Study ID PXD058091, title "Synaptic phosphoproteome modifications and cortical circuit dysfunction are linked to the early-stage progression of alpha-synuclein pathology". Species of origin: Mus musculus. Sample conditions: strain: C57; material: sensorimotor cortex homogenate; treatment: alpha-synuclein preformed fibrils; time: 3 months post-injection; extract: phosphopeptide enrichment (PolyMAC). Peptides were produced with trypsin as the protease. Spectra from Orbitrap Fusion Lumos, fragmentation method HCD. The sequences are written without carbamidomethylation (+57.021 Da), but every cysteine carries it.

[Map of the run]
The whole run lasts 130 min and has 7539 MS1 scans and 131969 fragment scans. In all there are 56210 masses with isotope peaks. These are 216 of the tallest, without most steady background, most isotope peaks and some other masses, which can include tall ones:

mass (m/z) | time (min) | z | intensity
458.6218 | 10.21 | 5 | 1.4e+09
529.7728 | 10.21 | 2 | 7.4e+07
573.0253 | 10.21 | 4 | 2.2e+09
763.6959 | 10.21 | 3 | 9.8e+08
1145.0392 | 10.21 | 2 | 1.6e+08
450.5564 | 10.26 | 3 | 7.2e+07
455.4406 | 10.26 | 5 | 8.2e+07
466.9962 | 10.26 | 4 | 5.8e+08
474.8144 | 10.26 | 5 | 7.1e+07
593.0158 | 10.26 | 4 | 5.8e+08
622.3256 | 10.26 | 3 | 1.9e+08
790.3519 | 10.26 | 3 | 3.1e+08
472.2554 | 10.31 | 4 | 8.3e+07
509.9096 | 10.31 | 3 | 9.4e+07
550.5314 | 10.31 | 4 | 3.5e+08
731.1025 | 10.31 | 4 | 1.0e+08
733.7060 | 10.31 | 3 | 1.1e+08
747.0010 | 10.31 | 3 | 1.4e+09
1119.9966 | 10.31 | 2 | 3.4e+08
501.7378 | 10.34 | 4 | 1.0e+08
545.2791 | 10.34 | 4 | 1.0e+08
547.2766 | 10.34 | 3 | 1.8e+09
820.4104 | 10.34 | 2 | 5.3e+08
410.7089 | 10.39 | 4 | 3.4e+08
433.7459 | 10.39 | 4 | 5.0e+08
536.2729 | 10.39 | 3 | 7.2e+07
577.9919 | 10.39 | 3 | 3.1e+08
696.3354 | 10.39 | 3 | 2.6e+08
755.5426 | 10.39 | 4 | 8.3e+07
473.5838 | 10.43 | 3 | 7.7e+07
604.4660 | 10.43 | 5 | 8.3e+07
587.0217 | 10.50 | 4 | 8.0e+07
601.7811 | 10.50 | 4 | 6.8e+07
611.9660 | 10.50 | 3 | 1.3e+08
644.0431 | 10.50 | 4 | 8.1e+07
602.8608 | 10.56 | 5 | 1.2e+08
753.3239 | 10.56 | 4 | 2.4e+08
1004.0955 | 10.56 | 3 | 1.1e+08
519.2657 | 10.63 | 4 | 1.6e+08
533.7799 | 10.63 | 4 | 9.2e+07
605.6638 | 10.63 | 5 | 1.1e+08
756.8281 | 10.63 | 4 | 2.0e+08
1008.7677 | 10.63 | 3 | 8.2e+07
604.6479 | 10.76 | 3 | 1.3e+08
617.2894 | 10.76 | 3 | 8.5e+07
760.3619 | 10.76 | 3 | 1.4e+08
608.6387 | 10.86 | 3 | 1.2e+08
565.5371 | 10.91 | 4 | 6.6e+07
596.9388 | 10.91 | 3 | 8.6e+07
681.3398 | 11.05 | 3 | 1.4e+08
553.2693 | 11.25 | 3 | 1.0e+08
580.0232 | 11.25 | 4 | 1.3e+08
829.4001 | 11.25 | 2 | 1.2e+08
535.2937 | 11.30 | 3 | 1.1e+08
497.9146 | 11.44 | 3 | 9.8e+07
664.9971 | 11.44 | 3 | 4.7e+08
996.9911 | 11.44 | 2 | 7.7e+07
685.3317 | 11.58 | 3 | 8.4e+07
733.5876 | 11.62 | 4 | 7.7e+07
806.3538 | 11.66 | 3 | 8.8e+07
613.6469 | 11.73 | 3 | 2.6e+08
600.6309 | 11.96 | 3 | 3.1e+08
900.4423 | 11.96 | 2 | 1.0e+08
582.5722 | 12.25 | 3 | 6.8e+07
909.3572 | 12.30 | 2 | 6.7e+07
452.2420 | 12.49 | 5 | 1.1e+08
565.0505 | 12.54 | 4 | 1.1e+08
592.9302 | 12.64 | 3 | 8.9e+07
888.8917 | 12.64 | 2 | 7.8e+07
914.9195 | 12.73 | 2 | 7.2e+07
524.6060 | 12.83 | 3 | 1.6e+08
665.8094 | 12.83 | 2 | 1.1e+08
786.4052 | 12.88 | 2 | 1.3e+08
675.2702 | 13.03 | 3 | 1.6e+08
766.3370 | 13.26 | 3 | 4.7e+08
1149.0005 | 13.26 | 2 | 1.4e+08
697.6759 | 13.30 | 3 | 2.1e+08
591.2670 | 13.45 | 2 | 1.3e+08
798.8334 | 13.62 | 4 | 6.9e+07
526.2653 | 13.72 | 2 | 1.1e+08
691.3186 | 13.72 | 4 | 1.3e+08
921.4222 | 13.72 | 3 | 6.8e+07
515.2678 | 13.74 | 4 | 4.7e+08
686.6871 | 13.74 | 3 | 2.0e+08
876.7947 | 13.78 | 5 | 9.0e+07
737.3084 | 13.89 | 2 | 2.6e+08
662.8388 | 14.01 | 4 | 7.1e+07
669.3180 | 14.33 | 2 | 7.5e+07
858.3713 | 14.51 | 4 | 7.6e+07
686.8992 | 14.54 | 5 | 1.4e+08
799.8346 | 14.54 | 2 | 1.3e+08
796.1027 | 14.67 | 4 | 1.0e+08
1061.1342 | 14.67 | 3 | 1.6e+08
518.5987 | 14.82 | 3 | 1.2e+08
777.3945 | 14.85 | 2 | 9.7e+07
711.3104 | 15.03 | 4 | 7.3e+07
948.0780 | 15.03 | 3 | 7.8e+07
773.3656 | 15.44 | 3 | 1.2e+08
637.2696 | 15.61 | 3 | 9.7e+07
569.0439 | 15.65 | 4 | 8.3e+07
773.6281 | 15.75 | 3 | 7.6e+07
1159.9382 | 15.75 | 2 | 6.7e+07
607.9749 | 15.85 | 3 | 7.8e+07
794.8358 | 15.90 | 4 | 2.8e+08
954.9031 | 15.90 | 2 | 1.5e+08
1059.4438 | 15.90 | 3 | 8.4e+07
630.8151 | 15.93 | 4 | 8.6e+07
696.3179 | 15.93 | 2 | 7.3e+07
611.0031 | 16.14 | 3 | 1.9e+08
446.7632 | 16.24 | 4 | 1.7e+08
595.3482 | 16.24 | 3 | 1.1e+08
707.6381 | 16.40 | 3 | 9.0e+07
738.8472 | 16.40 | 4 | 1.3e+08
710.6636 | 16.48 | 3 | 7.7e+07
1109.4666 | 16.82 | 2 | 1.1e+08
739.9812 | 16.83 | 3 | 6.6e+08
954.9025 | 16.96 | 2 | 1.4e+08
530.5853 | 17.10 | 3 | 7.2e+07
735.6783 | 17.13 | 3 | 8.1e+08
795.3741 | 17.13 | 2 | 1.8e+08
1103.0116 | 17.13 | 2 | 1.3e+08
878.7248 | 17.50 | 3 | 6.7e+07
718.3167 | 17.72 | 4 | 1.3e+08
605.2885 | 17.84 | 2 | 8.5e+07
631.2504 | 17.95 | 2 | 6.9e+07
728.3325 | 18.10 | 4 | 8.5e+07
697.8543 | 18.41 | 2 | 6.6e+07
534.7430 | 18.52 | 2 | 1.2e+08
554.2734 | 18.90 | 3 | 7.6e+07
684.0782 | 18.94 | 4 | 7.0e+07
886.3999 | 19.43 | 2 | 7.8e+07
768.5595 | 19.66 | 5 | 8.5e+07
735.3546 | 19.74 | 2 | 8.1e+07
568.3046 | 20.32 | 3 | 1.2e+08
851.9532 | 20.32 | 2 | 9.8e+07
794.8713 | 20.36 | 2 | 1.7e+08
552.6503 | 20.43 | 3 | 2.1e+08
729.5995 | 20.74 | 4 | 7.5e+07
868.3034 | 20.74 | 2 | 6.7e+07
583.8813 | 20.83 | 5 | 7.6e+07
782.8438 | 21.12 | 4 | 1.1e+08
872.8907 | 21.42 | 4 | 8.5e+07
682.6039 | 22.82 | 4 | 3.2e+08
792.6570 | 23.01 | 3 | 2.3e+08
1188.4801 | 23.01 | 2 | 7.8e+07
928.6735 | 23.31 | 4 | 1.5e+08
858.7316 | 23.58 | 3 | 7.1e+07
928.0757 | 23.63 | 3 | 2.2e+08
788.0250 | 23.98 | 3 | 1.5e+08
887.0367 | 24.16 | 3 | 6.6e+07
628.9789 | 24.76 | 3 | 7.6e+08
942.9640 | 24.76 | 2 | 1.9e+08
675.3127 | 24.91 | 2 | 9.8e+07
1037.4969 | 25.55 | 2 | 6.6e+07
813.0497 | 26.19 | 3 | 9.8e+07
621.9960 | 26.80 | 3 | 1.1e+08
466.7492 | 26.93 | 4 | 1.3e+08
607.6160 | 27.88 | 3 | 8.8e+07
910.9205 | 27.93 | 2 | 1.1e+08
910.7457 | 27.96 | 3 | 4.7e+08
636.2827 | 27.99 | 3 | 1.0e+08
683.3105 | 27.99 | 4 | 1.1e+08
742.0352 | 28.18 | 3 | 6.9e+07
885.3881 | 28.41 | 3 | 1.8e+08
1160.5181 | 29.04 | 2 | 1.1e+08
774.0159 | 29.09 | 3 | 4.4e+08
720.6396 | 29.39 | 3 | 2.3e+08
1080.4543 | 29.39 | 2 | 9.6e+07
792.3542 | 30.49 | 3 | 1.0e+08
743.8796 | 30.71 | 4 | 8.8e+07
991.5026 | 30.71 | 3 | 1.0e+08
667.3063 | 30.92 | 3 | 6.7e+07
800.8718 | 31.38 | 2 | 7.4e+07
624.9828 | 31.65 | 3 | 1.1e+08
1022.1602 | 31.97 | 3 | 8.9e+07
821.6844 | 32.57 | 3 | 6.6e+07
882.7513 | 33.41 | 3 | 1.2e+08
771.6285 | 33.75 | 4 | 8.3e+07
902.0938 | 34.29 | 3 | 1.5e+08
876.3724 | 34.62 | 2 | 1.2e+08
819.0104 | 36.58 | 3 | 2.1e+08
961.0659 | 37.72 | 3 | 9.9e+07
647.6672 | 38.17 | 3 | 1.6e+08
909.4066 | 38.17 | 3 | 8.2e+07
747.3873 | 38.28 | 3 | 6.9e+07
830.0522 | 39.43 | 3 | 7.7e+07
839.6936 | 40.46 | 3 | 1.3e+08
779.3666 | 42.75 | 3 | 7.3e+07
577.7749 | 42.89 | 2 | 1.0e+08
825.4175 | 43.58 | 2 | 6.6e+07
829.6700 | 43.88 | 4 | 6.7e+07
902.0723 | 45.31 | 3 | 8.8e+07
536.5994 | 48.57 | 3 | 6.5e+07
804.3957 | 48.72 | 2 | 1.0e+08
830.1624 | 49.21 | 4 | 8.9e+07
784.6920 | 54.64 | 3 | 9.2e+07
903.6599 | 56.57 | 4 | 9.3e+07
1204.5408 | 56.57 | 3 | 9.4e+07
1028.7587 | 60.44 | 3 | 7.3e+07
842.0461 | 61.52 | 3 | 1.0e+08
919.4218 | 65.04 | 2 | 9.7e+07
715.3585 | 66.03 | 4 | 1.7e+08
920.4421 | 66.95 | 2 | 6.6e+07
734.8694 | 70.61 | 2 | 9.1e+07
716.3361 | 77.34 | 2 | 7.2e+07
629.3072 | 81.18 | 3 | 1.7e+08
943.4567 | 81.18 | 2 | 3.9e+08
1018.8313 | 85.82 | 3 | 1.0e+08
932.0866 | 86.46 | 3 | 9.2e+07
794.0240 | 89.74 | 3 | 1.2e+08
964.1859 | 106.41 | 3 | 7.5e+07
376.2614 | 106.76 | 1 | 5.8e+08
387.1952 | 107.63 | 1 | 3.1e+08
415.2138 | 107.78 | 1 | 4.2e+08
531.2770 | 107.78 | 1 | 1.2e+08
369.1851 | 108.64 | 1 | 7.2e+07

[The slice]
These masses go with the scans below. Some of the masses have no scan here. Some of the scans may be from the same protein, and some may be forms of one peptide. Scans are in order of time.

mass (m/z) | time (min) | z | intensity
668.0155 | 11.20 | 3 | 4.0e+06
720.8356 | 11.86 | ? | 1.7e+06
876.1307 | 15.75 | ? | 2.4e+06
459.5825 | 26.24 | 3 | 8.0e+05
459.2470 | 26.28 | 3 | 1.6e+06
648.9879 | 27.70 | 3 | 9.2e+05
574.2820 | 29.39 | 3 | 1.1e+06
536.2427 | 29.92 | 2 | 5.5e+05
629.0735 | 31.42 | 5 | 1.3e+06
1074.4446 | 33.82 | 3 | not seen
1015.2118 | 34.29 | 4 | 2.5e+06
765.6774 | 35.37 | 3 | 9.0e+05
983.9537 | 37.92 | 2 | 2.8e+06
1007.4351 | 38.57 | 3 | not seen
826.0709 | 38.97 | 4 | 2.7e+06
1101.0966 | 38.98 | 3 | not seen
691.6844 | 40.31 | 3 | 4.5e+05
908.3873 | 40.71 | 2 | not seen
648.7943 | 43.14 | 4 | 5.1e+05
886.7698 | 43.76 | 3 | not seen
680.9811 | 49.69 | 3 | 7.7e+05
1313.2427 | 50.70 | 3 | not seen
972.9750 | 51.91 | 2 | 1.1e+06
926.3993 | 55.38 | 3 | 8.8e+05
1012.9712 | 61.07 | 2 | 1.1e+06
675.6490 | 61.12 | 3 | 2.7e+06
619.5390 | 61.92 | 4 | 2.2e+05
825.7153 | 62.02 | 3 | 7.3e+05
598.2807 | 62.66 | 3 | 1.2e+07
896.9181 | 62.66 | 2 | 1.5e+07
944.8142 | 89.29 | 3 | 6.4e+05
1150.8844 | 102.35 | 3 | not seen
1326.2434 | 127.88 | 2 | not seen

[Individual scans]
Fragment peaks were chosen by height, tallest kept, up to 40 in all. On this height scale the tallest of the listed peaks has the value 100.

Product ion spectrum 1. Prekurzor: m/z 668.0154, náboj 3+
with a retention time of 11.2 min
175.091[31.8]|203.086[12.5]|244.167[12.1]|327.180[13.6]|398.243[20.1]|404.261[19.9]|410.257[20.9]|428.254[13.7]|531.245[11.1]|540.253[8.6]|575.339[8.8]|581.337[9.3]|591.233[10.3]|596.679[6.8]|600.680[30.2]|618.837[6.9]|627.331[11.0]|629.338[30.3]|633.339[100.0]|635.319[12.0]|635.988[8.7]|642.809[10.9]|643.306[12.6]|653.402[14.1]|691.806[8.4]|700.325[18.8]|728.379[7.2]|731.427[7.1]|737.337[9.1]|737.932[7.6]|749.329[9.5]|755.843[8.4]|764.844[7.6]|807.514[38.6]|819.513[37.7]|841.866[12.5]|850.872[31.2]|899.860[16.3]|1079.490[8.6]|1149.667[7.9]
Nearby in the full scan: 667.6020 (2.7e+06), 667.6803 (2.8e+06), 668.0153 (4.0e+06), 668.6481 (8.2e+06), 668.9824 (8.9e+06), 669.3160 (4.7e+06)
Rank 1: unidentified

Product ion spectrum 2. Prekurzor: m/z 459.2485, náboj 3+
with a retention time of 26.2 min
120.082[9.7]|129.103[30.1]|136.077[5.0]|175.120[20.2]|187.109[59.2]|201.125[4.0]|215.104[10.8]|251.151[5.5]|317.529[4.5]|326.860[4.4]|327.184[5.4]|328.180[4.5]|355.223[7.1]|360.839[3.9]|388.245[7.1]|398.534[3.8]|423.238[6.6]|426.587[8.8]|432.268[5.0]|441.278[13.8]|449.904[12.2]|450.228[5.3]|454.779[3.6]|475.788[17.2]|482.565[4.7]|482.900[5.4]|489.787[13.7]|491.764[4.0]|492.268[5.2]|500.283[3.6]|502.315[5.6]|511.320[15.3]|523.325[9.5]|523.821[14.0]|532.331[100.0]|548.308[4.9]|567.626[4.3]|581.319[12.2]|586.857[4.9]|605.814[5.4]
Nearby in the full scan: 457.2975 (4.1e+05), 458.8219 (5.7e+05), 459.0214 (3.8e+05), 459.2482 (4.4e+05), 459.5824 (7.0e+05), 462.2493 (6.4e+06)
Rank 1: DVLS(+79.97)PLRPSRR (tentative, 50%); else DVLSPLRPS(+79.97)RR (doubtful, 5%)
Same sequence; the site is what is uncertain.
Fragment assignments (top candidate): 175.120 y1, 187.109 a2, 215.104 b2, 426.587 parent-H3PO4^3, 432.268 y7-H2O^2, 441.278 y7^2, 475.788 y8-H3PO4^2, 532.331 y9-H3PO4^2, 581.319 y9^2

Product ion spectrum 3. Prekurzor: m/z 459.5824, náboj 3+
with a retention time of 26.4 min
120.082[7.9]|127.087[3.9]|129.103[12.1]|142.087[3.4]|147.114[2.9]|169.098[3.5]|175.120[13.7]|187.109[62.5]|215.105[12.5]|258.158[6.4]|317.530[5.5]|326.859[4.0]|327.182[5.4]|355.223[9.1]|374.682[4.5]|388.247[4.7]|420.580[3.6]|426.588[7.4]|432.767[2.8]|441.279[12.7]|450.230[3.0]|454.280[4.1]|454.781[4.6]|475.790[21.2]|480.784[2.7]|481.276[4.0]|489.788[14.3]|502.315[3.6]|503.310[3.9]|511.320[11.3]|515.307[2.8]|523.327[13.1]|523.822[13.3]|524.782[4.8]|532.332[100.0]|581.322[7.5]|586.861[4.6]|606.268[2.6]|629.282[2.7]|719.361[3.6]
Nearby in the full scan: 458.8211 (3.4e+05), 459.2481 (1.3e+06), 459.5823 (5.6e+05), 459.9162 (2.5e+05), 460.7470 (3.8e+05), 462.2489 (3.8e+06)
Rank 1: DVLS(+79.97)PLRPSRR at M+1 (confident, 99%)
Fragment assignments: 175.120 y1, 187.109 a2, 215.105 b2, 258.158 y4^2, 426.588 parent-H3PO4^3, 432.767 y7-NH3^2, 441.279 y7^2, 454.280 internal LRPS, 475.790 y8-H3PO4^2, 515.307 y4, 524.782 y8^2, 532.332 y9-H3PO4^2, 581.322 y9^2

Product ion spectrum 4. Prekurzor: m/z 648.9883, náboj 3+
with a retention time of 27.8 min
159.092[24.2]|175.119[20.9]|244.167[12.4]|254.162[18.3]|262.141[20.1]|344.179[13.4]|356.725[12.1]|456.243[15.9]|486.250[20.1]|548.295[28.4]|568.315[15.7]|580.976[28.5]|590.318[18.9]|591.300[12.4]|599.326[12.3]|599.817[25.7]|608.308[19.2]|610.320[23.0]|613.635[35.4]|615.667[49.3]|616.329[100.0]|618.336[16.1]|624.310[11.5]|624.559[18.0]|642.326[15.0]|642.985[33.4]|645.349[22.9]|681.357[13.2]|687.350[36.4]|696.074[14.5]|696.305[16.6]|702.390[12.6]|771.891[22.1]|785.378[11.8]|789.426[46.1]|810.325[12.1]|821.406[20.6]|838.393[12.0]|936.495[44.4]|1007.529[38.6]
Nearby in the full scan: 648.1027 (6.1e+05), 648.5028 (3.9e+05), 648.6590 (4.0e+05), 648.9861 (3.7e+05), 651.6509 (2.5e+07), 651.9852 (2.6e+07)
Rank 1: RPYS(+79.97)PEKAFSSNQVVR (confident, 99%)
Fragment assignments: 175.119 y1, 254.162 b2, 456.243 b8-H3PO4^2, 486.250 b4-H3PO4, 568.315 y10^2, 616.329 parent-H3PO4^3, 642.985 parent-H2O^3, 681.357 y12^2, 702.390 y6, 789.426 y7, 810.325 b6, 936.495 y8, 1007.529 y9

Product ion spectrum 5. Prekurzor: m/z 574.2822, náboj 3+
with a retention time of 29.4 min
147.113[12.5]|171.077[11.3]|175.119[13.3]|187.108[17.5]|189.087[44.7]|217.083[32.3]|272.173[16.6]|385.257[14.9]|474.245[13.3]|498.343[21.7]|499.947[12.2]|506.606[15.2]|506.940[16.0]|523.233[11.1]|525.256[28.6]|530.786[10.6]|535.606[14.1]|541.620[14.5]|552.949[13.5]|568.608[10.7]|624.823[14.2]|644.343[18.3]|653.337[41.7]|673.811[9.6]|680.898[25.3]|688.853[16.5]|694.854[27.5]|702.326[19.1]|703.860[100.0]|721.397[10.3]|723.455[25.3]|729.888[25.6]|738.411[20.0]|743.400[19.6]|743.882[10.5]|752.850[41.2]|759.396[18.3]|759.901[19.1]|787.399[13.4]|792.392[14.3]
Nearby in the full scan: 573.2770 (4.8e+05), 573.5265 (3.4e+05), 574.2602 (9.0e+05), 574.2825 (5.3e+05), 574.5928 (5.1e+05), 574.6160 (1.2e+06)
Rank 1: M(+15.99)DGNLRQS(+79.97)PQLLPR (confident, 99%)
Fragment assignments: 175.119 y1, 272.173 y2, 385.257 y3, 498.343 y4, 541.620 parent-H3PO4^3, 552.949 parent-CH4SO^3, 568.608 parent-NH3^3, 680.898 y12-H3PO4^2, 723.455 y6, 729.888 y12^2, 738.411 y13-H3PO4^2, 787.399 y13^2

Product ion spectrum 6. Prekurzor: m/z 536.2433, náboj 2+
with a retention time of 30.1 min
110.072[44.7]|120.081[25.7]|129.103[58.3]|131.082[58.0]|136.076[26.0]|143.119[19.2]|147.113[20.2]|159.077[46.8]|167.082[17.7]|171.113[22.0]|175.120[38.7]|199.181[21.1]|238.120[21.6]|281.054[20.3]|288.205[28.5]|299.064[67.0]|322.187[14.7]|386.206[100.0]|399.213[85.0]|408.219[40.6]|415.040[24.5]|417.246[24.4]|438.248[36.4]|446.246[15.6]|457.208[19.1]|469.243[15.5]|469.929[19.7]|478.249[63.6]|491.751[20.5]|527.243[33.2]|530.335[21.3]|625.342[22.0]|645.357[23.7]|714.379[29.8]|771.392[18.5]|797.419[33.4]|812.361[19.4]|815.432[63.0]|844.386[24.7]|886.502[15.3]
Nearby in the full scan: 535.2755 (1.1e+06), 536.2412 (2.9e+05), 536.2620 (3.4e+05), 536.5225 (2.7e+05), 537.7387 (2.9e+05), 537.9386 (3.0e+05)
Rank 1: SATS(+79.97)DLELR (confident, 99%)
Fragment assignments: 131.082 a2, 159.077 b2, 175.120 y1, 288.205 y2, 408.219 y7-H3PO4^2, 417.246 y3, 457.208 y7^2, 527.243 parent-H2O^2, 530.335 y4, 645.357 y5, 714.379 y6-H3PO4, 812.361 y6, 815.432 y7-H3PO4

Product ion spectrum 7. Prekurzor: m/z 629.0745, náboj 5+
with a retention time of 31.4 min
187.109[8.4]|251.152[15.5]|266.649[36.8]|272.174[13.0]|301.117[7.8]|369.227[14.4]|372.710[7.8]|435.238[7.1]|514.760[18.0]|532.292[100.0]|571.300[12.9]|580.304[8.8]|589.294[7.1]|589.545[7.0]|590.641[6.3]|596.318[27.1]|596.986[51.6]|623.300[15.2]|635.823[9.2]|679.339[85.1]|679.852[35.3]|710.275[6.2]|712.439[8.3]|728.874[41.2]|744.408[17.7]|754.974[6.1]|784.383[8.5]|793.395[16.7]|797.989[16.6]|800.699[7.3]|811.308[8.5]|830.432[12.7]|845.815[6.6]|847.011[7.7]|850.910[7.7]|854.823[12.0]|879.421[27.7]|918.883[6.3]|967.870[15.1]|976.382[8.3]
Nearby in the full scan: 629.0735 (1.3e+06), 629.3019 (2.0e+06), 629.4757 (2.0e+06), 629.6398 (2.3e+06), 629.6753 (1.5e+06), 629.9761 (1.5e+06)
Rank 1: LHHYDERS(+79.97)DGESDSPEKEAEFAPYPR (tentative, 40%); else LHHY(+79.97)DERSDGESDSPEKEAEFAPYPR (doubtful, 35%); else LHHYDERSDGES(+79.97)DSPEKEAEFAPYPR (doubtful, 5%)
Same sequence; the site is what is uncertain.
Fragment assignments (top candidate): 251.152 b2, 266.649 y4^2, 272.174 y2, 435.238 y3, 532.292 y4, 710.275 b11^2, 754.974 b19^3, 797.989 b20^3, 811.308 b13^2, 845.815 b14-H2O^2, 847.011 b21^3, 854.823 b14^2, 918.883 b16-H3PO4^2, 967.870 b16^2

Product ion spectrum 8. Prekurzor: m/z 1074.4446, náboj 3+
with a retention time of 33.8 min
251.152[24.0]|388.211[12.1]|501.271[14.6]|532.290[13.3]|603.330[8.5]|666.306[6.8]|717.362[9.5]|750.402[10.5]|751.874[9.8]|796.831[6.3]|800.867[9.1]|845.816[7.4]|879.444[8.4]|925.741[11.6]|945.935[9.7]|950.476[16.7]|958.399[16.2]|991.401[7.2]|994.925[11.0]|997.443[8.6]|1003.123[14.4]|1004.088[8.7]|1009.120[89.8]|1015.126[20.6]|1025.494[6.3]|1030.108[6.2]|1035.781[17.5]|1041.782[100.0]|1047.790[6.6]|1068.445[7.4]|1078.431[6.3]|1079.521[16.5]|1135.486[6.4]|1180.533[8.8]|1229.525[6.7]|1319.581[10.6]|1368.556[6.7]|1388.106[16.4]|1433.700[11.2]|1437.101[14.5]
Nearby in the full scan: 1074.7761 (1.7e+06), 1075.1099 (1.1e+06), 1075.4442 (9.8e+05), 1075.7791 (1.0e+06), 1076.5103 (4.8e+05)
Rank 1: LHHYDERS(+79.97)DGESDS(+79.97)PEKEAEFAPYPR (fairly confident, 90%)
Fragment assignments: 251.152 b2, 388.211 b3, 532.290 y4, 603.330 y5, 666.306 b5, 717.362 y12^2, 750.402 y6, 751.874 y13-H3PO4^2, 800.867 y13^2, 845.816 b14-H3PO4^2, 879.444 y7, 945.935 y17-H3PO4^2, 950.476 y8, 994.925 y17^2, 1041.782 parent-H3PO4^3, 1068.445 parent-H2O^3, 1079.521 y9, 1135.486 b9-H3PO4, 1229.525 y21-H3PO4^2, 1368.556 y23-H3PO4^2, 1433.700 y12, 1437.101 y24-H3PO4^2

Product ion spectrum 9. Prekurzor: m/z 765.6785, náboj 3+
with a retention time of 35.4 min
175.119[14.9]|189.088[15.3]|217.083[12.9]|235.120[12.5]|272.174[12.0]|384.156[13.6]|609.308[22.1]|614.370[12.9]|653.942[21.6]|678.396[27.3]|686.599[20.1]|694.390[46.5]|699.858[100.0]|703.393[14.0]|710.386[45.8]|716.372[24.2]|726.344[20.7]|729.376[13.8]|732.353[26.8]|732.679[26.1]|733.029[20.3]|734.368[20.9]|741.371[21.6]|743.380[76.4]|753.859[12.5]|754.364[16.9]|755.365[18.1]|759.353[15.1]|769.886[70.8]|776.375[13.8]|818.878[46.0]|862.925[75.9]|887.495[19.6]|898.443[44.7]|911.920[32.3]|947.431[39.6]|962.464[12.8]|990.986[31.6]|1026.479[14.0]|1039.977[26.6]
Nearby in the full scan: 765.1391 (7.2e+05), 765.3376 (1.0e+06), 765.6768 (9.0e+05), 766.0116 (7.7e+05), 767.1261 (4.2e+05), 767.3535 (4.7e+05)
Rank 1: SEGGAAWGT(+79.97)PEASQEELRSPR (fairly confident, 90%)
Fragment assignments: 175.119 y1, 189.088 a2, 217.083 b2, 272.174 y2, 384.156 b5-H2O, 699.858 y12^2, 741.371 y13-H3PO4^2, 769.886 y14-H3PO4^2, 818.878 y14^2, 862.925 y15-H3PO4^2, 898.443 y16-H3PO4^2, 911.920 y15^2, 947.431 y16^2, 990.986 y19-H3PO4^2, 1039.977 y19^2

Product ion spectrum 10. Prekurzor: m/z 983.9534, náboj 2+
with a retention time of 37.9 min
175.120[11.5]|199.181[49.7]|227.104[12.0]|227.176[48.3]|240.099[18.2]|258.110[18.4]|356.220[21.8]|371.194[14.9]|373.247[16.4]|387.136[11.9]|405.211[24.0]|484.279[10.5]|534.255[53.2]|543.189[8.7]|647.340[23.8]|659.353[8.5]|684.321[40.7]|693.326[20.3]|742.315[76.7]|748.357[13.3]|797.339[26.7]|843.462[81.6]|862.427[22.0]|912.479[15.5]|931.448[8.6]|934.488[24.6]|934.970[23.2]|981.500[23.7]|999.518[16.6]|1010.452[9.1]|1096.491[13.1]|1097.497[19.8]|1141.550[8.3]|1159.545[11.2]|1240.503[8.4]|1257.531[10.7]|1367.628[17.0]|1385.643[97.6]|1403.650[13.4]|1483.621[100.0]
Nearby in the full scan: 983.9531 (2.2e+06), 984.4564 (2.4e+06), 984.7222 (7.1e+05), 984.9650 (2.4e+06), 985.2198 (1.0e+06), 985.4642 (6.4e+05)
Rank 1: IIEQPECSS(+79.97)PVIETER (confident, 98%)
Fragment assignments: 175.120 y1, 199.181 a2, 227.104 internal PE, 227.176 b2, 240.099 internal EQ-H2O, 258.110 internal EQ, 356.220 b3, 371.194 internal IEQ, 387.136 internal PEC, 405.211 y3, 484.279 b4, 534.255 y4, 647.340 y5, 693.326 y12-H3PO4^2, 742.315 y12^2, 797.339 y13-H2O^2, 843.462 y7, 912.479 y8-H3PO4, 934.970 parent-H3PO4^2, 999.518 y9-H3PO4, 1010.452 y8, 1097.497 y9, 1159.545 y10-H3PO4, 1240.503 y10-NH3, 1257.531 y10, 1385.643 y12-H3PO4, 1483.621 y12

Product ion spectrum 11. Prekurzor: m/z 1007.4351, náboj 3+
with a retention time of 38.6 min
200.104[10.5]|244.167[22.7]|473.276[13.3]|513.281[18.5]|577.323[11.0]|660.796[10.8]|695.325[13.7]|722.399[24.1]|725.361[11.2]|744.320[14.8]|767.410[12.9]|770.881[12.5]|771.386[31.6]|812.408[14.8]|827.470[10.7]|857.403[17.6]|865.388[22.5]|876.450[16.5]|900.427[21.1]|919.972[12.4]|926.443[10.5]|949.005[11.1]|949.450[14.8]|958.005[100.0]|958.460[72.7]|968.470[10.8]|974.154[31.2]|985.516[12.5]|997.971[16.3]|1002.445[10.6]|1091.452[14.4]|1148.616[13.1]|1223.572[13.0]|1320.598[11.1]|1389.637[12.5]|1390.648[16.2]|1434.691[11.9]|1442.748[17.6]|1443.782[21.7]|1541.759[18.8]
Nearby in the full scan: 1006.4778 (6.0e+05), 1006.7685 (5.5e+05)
Rank 1: TPSKDQEAPS(+79.97)PEALPS(+79.97)PGQESPDGPSPR at M+2 (fairly confident, 85%)
Fragment assignments: 513.281 y5, 695.325 y14-H3PO4^2, 725.361 y7, 744.320 y14^2, 857.403 b8, 1223.572 y12, 1389.637 y14-H3PO4, 1390.648 y14-H3PO4+i

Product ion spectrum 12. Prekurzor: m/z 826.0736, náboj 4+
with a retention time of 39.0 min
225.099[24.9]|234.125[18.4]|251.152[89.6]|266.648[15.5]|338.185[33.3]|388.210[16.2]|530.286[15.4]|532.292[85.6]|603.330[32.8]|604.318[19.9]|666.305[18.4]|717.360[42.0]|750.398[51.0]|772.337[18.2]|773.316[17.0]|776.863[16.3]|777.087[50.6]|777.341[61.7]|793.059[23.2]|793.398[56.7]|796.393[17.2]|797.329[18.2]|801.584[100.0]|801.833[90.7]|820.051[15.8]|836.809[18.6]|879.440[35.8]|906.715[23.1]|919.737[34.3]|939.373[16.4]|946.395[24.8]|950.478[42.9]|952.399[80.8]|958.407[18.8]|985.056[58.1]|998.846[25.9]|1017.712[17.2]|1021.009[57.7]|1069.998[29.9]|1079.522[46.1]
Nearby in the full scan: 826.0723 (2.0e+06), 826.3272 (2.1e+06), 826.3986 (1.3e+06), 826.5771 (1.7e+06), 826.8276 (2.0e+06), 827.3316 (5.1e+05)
Compared with scan 8, the neutral mass is about 79.95 Da heavier. The peaks in common include that scan's b5, y4, y5, y6, y7, y8, y9 and y12^2.
Rank 1: LHHYDERS(+79.97)DGES(+79.97)DS(+79.97)PEKEAEFAPYPR (leaning, 75%)
Fragment assignments: 251.152 b2, 266.648 y4^2, 388.210 b3, 532.292 y4, 603.330 y5, 604.318 y10^2, 666.305 b5, 717.360 y12^2, 750.398 y6, 777.341 b6-H2O, 801.584 parent-H3PO4^4, 801.833 parent-H3PO4^4+i, 879.440 y7, 950.478 y8, 998.846 b16-H3PO4^2, 1017.712 y24^3, 1079.522 y9

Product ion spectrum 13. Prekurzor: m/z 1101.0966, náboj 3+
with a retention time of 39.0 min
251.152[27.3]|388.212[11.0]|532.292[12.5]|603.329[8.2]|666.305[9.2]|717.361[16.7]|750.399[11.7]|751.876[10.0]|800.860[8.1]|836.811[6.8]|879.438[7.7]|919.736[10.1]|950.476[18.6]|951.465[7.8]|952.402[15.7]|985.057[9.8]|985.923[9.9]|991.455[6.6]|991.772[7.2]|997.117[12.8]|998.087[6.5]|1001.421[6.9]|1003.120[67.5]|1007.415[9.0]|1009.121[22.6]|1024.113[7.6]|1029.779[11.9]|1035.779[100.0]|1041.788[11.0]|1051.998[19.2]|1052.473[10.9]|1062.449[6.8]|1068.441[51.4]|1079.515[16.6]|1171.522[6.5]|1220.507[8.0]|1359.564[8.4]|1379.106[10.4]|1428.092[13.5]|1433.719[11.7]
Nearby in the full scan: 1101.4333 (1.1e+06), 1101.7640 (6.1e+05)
Against scan 8, the neutral mass is about 79.96 Da heavier. Shared peaks include scan 8's y5, y6, y7, y8, y9, y12, y12^2 and y13^2.
Rank 1: LHHYDERS(+79.97)DGES(+79.97)DS(+79.97)PEKEAEFAPYPR (leaning, 75%)
Fragment assignments: 251.152 b2, 388.212 b3, 532.292 y4, 603.329 y5, 666.305 b5, 717.361 y12^2, 750.399 y6, 751.876 y13-H3PO4^2, 800.860 y13^2, 879.438 y7, 950.476 y8, 985.923 y17-H3PO4^2, 1068.441 parent-H3PO4^3, 1079.515 y9, 1433.719 y12

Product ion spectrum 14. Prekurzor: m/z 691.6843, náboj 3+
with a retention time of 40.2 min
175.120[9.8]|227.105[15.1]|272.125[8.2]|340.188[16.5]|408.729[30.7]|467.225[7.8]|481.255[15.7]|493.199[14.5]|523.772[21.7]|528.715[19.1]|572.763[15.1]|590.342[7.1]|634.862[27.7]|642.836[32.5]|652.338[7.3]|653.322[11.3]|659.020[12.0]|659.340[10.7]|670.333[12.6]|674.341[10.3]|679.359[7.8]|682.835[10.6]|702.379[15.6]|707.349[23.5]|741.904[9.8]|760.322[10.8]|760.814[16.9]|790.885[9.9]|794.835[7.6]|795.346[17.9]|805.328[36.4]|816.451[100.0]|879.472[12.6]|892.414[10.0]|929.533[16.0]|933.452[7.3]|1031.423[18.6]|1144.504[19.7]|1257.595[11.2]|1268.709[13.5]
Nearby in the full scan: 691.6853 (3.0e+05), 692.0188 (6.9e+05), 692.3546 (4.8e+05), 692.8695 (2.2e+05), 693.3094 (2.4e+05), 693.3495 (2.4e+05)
Rank 1: SRPAS(+79.97)PEPELLPELDSKK (tentative, 60%); else S(+79.97)RPASPEPELLPELDSKK (doubtful, 30%)
Same sequence; the site is what is uncertain.
Fragment assignments (top candidate): 227.105 internal PE, 340.188 internal PEL, 408.729 y7^2, 467.225 b9-H3PO4^2, 481.255 b5-H3PO4, 523.772 b10-H3PO4^2, 572.763 b10^2, 634.862 y11^2, 659.020 parent-H3PO4^3, 707.349 b7-H3PO4, 805.328 b7, 816.451 y7, 929.533 y8, 933.452 b9-H3PO4, 1031.423 b9, 1144.504 b10, 1257.595 b11, 1268.709 y11

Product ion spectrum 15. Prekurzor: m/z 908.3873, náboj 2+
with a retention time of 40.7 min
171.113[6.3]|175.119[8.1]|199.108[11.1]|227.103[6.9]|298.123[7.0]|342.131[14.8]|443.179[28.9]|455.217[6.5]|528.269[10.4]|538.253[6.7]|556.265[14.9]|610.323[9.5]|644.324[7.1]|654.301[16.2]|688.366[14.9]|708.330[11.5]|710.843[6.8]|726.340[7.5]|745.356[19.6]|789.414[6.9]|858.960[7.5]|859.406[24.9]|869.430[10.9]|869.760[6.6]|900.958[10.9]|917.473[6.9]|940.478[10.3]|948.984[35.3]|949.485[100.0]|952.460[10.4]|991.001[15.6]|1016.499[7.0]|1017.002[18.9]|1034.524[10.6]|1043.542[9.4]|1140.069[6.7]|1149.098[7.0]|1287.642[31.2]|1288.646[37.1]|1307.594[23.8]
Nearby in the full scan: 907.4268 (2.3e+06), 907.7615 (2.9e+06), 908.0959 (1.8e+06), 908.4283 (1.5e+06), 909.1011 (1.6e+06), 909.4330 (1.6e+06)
Rank 1: MPS(+79.97)IPEEPEHGDLER (fairly confident, 90%)
Fragment assignments: 175.119 y1, 298.123 b3-H3PO4, 654.301 y11^2, 710.843 y12^2, 745.356 y13-H3PO4^2, 859.406 parent-H3PO4^2, 952.460 y8, 1307.594 y11

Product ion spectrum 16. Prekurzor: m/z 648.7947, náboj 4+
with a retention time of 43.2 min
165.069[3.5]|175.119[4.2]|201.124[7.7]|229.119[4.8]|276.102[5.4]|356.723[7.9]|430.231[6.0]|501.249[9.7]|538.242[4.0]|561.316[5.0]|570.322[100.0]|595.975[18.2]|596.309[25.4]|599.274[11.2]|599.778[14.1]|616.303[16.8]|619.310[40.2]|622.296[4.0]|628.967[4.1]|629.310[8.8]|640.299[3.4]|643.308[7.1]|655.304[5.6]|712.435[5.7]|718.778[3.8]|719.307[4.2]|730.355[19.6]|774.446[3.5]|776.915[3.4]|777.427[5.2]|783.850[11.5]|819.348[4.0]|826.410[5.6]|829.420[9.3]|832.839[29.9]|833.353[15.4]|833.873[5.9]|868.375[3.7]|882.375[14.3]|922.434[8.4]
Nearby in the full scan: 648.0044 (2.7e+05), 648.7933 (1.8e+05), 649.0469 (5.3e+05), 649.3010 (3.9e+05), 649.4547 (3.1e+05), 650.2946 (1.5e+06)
Rank 1: VEELDES(+79.97)RHMTQEVVTQYYR (tentative, 55%); else VEELDESRHMT(+79.97)QEVVTQYYR (doubtful, 30%)
Same sequence; the site is what is uncertain.
Fragment assignments (top candidate): 175.119 y1, 201.124 a2, 229.119 b2, 501.249 y3, 629.310 y4, 655.304 b11-H3PO4^2, 730.355 y5, 783.850 b13-H3PO4^2, 829.420 y6, 832.839 b13^2, 882.375 b14^2

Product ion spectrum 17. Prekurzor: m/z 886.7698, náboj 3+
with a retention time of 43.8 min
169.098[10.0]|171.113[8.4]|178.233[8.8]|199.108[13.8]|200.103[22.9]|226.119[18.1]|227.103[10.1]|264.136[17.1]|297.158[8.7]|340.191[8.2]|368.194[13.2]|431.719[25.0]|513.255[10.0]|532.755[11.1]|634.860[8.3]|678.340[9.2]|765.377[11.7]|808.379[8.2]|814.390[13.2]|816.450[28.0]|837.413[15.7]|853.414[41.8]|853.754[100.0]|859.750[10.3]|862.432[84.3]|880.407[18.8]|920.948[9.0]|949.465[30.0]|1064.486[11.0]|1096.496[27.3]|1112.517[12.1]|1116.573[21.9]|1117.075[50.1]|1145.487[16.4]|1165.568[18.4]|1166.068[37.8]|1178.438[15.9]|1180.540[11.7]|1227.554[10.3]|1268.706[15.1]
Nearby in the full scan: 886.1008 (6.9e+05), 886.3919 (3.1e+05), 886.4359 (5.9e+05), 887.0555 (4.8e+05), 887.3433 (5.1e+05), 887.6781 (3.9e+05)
Rank 1: TPQPCSRPAS(+79.97)PEPELLPELDSKK at M+2 (tentative, 50%); else TPQPCS(+79.97)RPASPEPELLPELDSKK at M+2 (doubtful, 10%)
Same sequence; the site is what is uncertain.
Fragment assignments (top candidate): 171.113 a2, 199.108 b2, 532.755 b10-H3PO4^2, 634.860 y11^2, 816.450 y7, 1116.573 y20-H3PO4^2, 1117.075 y20-H3PO4^2+i, 1165.568 y20^2, 1166.068 y20^2+i, 1268.706 y11

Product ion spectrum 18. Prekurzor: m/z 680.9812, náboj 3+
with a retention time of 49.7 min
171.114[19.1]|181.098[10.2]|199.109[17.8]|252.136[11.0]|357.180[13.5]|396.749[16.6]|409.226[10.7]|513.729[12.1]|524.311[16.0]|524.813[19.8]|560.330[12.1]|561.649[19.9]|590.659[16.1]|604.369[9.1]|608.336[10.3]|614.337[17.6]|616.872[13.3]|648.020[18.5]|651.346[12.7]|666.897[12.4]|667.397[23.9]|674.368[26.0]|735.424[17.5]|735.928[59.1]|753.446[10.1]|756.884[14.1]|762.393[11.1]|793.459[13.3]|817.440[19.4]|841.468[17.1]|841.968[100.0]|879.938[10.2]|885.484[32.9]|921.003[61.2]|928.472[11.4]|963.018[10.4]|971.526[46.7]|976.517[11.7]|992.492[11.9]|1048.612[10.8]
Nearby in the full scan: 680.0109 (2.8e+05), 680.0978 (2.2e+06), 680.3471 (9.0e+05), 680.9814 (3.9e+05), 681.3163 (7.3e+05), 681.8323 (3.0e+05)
Rank 1: S(+79.97)PYTPDEPKEPIWVM(+15.99)R (tentative, 50%); else SPYT(+79.97)PDEPKEPIWVM(+15.99)R (doubtful, 5%)
Same sequence; the site is what is uncertain.
Fragment assignments (top candidate): 409.226 y6^2, 753.446 y6-CH4SO, 756.884 y12^2, 817.440 y6, 879.938 y14-H2O^2, 928.472 y7-H2O

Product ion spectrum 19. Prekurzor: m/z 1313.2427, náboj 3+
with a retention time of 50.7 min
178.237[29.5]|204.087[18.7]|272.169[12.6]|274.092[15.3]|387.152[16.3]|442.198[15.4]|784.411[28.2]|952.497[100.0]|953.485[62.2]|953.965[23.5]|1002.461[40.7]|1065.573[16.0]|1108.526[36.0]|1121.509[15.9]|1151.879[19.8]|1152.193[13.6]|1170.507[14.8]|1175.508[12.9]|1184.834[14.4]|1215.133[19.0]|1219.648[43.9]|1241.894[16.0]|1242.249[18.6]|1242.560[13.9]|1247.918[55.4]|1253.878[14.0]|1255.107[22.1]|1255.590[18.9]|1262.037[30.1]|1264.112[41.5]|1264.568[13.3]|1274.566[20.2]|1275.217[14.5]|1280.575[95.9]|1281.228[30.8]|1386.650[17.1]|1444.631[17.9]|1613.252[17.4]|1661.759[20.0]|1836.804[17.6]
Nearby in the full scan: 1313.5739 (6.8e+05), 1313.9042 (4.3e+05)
Rank 1: AAEDMPEAEQDLERAPT(+79.97)PGGGHPDS(+79.97)PGLPAPAGQQQR (fairly confident, 90%)
Fragment assignments: 387.152 b4, 784.411 y7, 952.497 y9, 953.485 y20-H3PO4^2, 1002.461 y20^2, 1065.573 y10, 1121.509 b22-H3PO4^2, 1170.507 b22^2, 1219.648 y12, 1280.575 parent-H3PO4^3, 1386.650 y13, 1444.631 b28-H3PO4^2, 1613.252 y31-H3PO4^2, 1661.759 y32-H3PO4^2, 1836.804 b17-H3PO4

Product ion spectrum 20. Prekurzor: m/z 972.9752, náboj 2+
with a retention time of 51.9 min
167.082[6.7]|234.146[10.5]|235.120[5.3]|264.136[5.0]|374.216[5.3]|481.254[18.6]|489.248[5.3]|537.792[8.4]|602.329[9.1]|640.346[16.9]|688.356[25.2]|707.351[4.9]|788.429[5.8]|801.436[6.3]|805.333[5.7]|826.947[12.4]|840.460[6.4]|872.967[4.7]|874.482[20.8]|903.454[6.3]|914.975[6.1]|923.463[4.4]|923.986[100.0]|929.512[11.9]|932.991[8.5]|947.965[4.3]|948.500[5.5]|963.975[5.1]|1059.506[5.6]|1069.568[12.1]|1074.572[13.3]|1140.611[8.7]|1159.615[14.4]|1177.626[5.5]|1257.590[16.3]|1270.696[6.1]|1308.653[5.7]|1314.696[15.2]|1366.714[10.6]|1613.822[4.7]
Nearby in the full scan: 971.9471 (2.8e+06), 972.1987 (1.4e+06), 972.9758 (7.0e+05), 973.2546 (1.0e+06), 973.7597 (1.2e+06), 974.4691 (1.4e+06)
Rank 1: SRPAS(+79.97)PEPELLPELDSK (tentative, 60%); else S(+79.97)RPASPEPELLPELDSK (doubtful, 30%)
Same sequence; the site is what is uncertain.
Fragment assignments (top candidate): 234.146 y2, 481.254 b5-H3PO4, 688.356 y6, 707.351 b7-H3PO4, 801.436 y7, 805.333 b7, 923.986 parent-H3PO4^2, 963.975 parent-H2O^2, 1140.611 y10, 1159.615 b11-H3PO4, 1257.590 b11, 1366.714 y12, 1613.822 b15-H3PO4

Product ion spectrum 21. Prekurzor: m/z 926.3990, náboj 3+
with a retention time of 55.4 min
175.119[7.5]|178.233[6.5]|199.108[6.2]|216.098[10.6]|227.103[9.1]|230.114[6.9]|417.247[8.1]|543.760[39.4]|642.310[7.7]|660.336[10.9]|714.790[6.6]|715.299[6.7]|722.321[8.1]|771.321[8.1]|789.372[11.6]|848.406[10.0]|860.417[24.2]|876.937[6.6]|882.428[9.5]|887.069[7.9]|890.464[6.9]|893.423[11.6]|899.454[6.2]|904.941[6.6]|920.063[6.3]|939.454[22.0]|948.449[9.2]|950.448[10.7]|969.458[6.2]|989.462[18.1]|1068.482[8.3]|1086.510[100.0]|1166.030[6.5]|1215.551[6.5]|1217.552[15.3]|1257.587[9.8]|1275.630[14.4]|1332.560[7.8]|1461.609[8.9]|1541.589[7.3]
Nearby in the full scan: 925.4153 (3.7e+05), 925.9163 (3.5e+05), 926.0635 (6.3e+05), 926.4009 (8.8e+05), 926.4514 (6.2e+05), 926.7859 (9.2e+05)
Rank 1: QSMSS(+79.97)QSLDKAAEDMPEAEQDLER at M+2 (doubtful, 35%); else QSMS(+79.97)SQSLDKAAEDMPEAEQDLER at M+2 (doubtful, 35%); else QSMSSQS(+79.97)LDKAAEDMPEAEQDLER at M+2 (doubtful, 25%)
Same sequence; the site is what is uncertain.
Fragment assignments (top candidate): 175.119 y1, 199.108 internal PE-CO, 216.098 b2, 227.103 internal PE, 417.247 y3, 543.760 y9^2, 660.336 y5, 789.372 y6, 860.417 y7, 920.063 parent-NH3^3, 989.462 y8, 1086.510 y9, 1166.030 y21-H3PO4^2, 1217.552 y10, 1332.560 y11, 1461.609 y12, 1541.589 b14-NH3

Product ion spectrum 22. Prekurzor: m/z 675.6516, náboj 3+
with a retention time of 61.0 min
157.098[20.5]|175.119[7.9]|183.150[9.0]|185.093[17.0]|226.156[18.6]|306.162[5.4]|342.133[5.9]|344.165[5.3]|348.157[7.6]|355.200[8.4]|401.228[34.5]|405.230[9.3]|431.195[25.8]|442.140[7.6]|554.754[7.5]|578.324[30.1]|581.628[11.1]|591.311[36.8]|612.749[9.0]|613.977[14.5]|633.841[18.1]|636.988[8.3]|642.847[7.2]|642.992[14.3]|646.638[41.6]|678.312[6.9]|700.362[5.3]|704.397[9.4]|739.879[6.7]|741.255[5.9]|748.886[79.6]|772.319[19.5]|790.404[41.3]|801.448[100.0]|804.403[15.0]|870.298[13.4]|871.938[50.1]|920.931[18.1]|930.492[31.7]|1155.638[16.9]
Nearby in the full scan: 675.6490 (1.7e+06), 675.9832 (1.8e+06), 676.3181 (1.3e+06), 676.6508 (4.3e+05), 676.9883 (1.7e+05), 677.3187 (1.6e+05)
Rank 1: SPYT(+79.97)PDEPKEPIWVMR (confident, 99%)
Fragment assignments: 157.098 a2, 175.119 y1, 185.093 b2, 226.156 internal PK, 306.162 y2, 342.133 internal PDE, 348.157 b3, 355.200 internal EPK, 401.228 y6^2, 405.230 y3, 431.195 b4-H3PO4, 442.140 internal PYT(+79.97), 578.324 y9^2, 591.311 y4, 612.749 b10^2, 633.841 y10-H2O^2, 642.847 y10^2, 642.992 parent-H3PO4^3, 646.638 y15^3, 700.362 y11^2, 704.397 y5, 739.879 y12-H2O^2, 741.255 b6, 748.886 y12^2, 772.319 b7-H3PO4, 790.404 y13-H3PO4^2, 801.448 y6, 870.298 b7, 871.938 y14-H3PO4^2, 920.931 y14^2, 930.492 y7, 1155.638 y9

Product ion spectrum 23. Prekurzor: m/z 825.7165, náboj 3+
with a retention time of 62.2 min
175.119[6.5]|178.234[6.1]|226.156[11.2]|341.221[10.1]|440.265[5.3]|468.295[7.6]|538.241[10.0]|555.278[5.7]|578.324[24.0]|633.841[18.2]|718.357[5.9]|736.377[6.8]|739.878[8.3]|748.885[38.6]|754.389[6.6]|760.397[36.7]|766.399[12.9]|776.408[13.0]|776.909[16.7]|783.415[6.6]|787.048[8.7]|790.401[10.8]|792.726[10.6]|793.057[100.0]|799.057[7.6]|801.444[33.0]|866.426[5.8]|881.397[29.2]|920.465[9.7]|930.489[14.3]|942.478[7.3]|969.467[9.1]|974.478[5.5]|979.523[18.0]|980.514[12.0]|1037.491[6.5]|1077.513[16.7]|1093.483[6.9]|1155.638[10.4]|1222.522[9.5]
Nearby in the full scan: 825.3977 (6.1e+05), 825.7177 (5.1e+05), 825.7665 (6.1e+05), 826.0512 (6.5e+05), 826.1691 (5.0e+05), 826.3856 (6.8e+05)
Against scan 22, this peptide measures about 450.19 Da heavier. The peaks in common include scan 22's y1, y6, y7, y9, y9^2 and y12^2.
Rank 1: TIRS(+79.97)PYT(+79.97)PDEPKEPIWVMR (fairly confident, 85%); else T(+79.97)IRSPYT(+79.97)PDEPKEPIWVMR (doubtful, 5%)
Same sequence; the site is what is uncertain.
Fragment assignments (top candidate): 175.119 y1, 226.156 internal PK, 440.265 b4-H3PO4, 538.241 b4, 578.324 y9^2, 633.841 y10-H2O^2, 739.878 y12-H2O^2, 748.885 y12^2, 790.401 y13-H3PO4^2, 793.057 parent-H3PO4^3, 801.444 y6, 881.397 b7-H3PO4, 920.465 y15-H3PO4^2, 930.489 y7, 1093.483 b9-H3PO4, 1155.638 y9, 1222.522 b10-H3PO4

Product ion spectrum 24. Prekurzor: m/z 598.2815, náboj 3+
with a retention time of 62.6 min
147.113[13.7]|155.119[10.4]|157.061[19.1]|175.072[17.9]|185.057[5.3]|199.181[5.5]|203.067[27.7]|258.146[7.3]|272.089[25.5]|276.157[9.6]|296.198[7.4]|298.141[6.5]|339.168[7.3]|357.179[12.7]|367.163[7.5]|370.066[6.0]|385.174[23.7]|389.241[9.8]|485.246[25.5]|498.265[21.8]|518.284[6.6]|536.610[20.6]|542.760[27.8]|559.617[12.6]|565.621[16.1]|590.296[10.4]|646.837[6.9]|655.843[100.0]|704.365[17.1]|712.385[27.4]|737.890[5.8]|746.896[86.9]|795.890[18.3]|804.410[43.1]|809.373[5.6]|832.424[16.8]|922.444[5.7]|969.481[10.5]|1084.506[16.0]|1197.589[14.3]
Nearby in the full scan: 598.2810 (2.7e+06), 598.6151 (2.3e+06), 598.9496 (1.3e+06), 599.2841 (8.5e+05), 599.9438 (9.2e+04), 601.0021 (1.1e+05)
Rank 1: SDS(+79.97)LILDHQWELEK (confident, 98%)
Fragment assignments: 147.113 y1, 175.072 a2, 185.057 b2-H2O, 203.067 b2, 258.146 y2-H2O, 272.089 b3-H3PO4, 276.157 y2, 370.066 b3, 385.174 b4-H3PO4, 389.241 y3, 485.246 y7^2, 518.284 y4, 542.760 y8^2, 565.621 parent-H3PO4^3, 590.296 y9-H2O^2, 646.837 y10-H2O^2, 655.843 y10^2, 704.365 y5, 712.385 y11^2, 746.896 y12-H3PO4^2, 795.890 y12^2, 804.410 y13-H3PO4^2, 832.424 y6, 969.481 y7, 1084.506 y8, 1197.589 y9

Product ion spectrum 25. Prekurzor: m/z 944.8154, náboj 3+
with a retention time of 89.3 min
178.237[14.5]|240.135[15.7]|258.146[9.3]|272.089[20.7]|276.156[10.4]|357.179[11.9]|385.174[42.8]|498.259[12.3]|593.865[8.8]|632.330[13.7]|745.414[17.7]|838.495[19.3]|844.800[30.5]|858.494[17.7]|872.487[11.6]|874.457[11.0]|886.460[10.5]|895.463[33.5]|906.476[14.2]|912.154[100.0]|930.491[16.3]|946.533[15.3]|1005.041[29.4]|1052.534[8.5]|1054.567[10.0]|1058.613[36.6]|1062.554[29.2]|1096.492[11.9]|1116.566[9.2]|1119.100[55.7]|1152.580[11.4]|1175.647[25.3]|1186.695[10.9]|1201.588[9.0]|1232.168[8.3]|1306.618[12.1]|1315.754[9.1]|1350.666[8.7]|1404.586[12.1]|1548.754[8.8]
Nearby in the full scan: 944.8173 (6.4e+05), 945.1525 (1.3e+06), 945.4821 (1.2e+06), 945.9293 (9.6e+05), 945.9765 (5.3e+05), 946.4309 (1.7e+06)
Compared with scan 24, this peptide measures about 1039.60 Da heavier. Recurring here: that scan's y2. Shifted by that mass, divided by the ion's charge: that scan's y1 to 1186.695 (y10 here), y7^2 to 1005.041 (y16^2 here), y8^2 to 1062.554 (y17^2 here), y10^2 to 1175.647 (y19^2 here), y11^2 to 1232.168 (y20^2 here).
Rank 1: S(+79.97)DSLILDHQWELEKLSLLQEVEK (tentative, 50%); else SDS(+79.97)LILDHQWELEKLSLLQEVEK (tentative, 50%)
Same sequence; the site is what is uncertain.
Fragment assignments (top candidate): 258.146 y2-H2O, 272.089 b3-H3PO4, 276.156 y2, 357.179 internal QEV, 385.174 b4-H3PO4, 498.259 b5-H3PO4, 593.865 y10^2, 632.330 y5, 745.414 y6, 858.494 y7, 872.487 y14^2, 895.463 b15-H3PO4^2, 912.154 parent-H3PO4^3, 1005.041 y16^2, 1058.613 y9, 1062.554 y17^2, 1119.100 y18^2, 1175.647 y19^2, 1186.695 y10, 1232.168 y20^2, 1306.618 b11-H3PO4, 1315.754 y11, 1404.586 b11, 1548.754 b13-H3PO4

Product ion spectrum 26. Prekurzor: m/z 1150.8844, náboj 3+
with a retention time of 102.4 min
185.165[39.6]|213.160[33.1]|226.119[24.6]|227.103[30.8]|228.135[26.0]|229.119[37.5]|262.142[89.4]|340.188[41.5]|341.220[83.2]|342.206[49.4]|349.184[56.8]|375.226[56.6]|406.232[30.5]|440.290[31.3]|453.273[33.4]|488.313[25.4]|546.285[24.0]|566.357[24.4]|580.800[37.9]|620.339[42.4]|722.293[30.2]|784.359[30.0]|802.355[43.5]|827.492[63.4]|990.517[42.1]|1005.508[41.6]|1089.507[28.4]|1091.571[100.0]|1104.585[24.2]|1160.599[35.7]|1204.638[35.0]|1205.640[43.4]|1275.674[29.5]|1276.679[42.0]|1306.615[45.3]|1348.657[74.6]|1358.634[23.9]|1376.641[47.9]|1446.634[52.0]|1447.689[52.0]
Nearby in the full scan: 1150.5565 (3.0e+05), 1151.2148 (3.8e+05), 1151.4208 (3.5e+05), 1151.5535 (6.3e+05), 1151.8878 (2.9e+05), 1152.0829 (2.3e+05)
Rank 1: DLLYAQGLGDITDMTNALVGMS(+79.97)PSSSLSALSSR (tentative, 60%)
Fragment assignments: 228.135 internal GLG, 229.119 b2, 341.220 internal ALVG, 342.206 b3, 349.184 y3, 546.285 y11^2, 580.800 y12-H3PO4^2, 620.339 y6, 1091.571 y11, 1160.599 y12-H3PO4, 1348.657 y14-H3PO4, 1446.634 y14

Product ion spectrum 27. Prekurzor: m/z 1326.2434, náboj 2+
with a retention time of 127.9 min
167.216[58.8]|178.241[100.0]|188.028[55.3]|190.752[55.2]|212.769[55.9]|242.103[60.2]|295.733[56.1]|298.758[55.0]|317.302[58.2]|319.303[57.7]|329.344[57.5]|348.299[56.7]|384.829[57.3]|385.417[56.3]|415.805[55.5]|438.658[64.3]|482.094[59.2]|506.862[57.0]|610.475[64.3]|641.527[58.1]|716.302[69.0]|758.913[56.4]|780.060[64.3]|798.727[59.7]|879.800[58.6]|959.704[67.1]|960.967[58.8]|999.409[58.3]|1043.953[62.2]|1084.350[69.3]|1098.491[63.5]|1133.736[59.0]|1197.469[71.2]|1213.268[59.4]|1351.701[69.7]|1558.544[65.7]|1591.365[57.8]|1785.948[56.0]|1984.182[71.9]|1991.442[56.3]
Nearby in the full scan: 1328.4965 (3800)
Rank 1: none found

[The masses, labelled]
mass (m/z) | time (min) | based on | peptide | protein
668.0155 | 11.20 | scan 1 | not assigned | -
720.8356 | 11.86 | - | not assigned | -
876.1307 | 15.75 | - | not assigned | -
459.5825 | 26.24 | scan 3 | DVLS(+79.97)PLRPSRR at M+1 | Kif1a
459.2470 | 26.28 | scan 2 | DVLS(+79.97)PLRPSRR (uncertain) | Kif1a, if the peptide is right
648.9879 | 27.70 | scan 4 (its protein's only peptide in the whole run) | RPYS(+79.97)PEKAFSSNQVVR | Ncbp3 (rests on one peptide)
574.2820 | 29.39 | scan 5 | M(+15.99)DGNLRQS(+79.97)PQLLPR | Mtx3
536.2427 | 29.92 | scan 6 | SATS(+79.97)DLELR | Speg
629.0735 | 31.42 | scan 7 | LHHYDERS(+79.97)DGESDSPEKEAEFAPYPR (site uncertain) | Apba1
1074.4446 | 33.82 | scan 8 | LHHYDERS(+79.97)DGESDS(+79.97)PEKEAEFAPYPR | Apba1
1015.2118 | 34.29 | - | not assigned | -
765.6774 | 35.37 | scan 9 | SEGGAAWGT(+79.97)PEASQEELRSPR | Speg
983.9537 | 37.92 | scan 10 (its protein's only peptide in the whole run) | IIEQPECSS(+79.97)PVIETER | Ap4e1 (rests on one peptide)
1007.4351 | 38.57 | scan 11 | TPSKDQEAPS(+79.97)PEALPS(+79.97)PGQESPDGPSPR at M+2 | Speg
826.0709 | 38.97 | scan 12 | LHHYDERS(+79.97)DGES(+79.97)DS(+79.97)PEKEAEFAPYPR (uncertain) | Apba1, if the peptide is right
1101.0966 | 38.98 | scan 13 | LHHYDERS(+79.97)DGES(+79.97)DS(+79.97)PEKEAEFAPYPR (uncertain) | Apba1, if the peptide is right
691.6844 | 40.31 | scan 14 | SRPAS(+79.97)PEPELLPELDSKK (site uncertain) | Kif1a
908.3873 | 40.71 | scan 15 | MPS(+79.97)IPEEPEHGDLER | Speg
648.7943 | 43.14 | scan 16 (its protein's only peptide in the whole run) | VEELDES(+79.97)RHMTQEVVTQYYR (site uncertain) | Nlk (rests on one peptide)
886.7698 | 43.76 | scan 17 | TPQPCSRPAS(+79.97)PEPELLPELDSKK at M+2 (only a guess) | Kif1a, if the peptide is right
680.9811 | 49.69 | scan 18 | S(+79.97)PYTPDEPKEPIWVM(+15.99)R (uncertain) | Apba1, if the peptide is right
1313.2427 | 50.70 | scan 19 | AAEDMPEAEQDLERAPT(+79.97)PGGGHPDS(+79.97)PGLPAPAGQQQR | Apba1
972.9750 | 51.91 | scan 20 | SRPAS(+79.97)PEPELLPELDSK (site uncertain) | Kif1a
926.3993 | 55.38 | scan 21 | QSMSS(+79.97)QSLDKAAEDMPEAEQDLER at M+2 (site uncertain) | Apba1
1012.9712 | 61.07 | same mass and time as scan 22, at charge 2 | SPYT(+79.97)PDEPKEPIWVMR | Apba1
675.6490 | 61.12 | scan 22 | SPYT(+79.97)PDEPKEPIWVMR | Apba1
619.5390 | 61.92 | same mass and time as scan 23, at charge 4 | TIRS(+79.97)PYT(+79.97)PDEPKEPIWVMR (site uncertain) | Apba1
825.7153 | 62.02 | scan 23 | TIRS(+79.97)PYT(+79.97)PDEPKEPIWVMR (site uncertain) | Apba1
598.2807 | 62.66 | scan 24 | SDS(+79.97)LILDHQWELEK | Kif1a
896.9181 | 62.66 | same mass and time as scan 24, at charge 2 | SDS(+79.97)LILDHQWELEK | Kif1a
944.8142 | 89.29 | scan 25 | S(+79.97)DSLILDHQWELEKLSLLQEVEK (site uncertain) | Kif1a
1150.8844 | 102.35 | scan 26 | DLLYAQGLGDITDMTNALVGMS(+79.97)PSSSLSALSSR (uncertain) | Kif1a, if the peptide is right
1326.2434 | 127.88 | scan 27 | not assigned | -

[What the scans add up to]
- Scans 3, 14, 20, 24 and 25: 5 peptides of Kinesin-like protein KIF1A (Kif1a, P33173). These scans cover residues 1090-1100, 1373-1395 and 1533-1550 of its 1695 residues. Scans 2, 17 and 26 may belong here too.
- Scans 6, 9, 11 and 15: 4 peptides of Striated muscle-specific serine/threonine-protein kinase (Speg, Q62407). These scans cover residues 445-465, 490-498, 1175-1189 and 1984-2011 of its 3262 residues.
- Scans 7, 8, 19, 21, 22 and 23: 5 peptides of Amyloid-beta A4 precursor protein-binding family A member 1 (Apba1, B2RUJ5). These scans cover residues 239-264, 283-329 and 369-387 of its 842 residues. Scans 12, 13 and 18 may belong here too.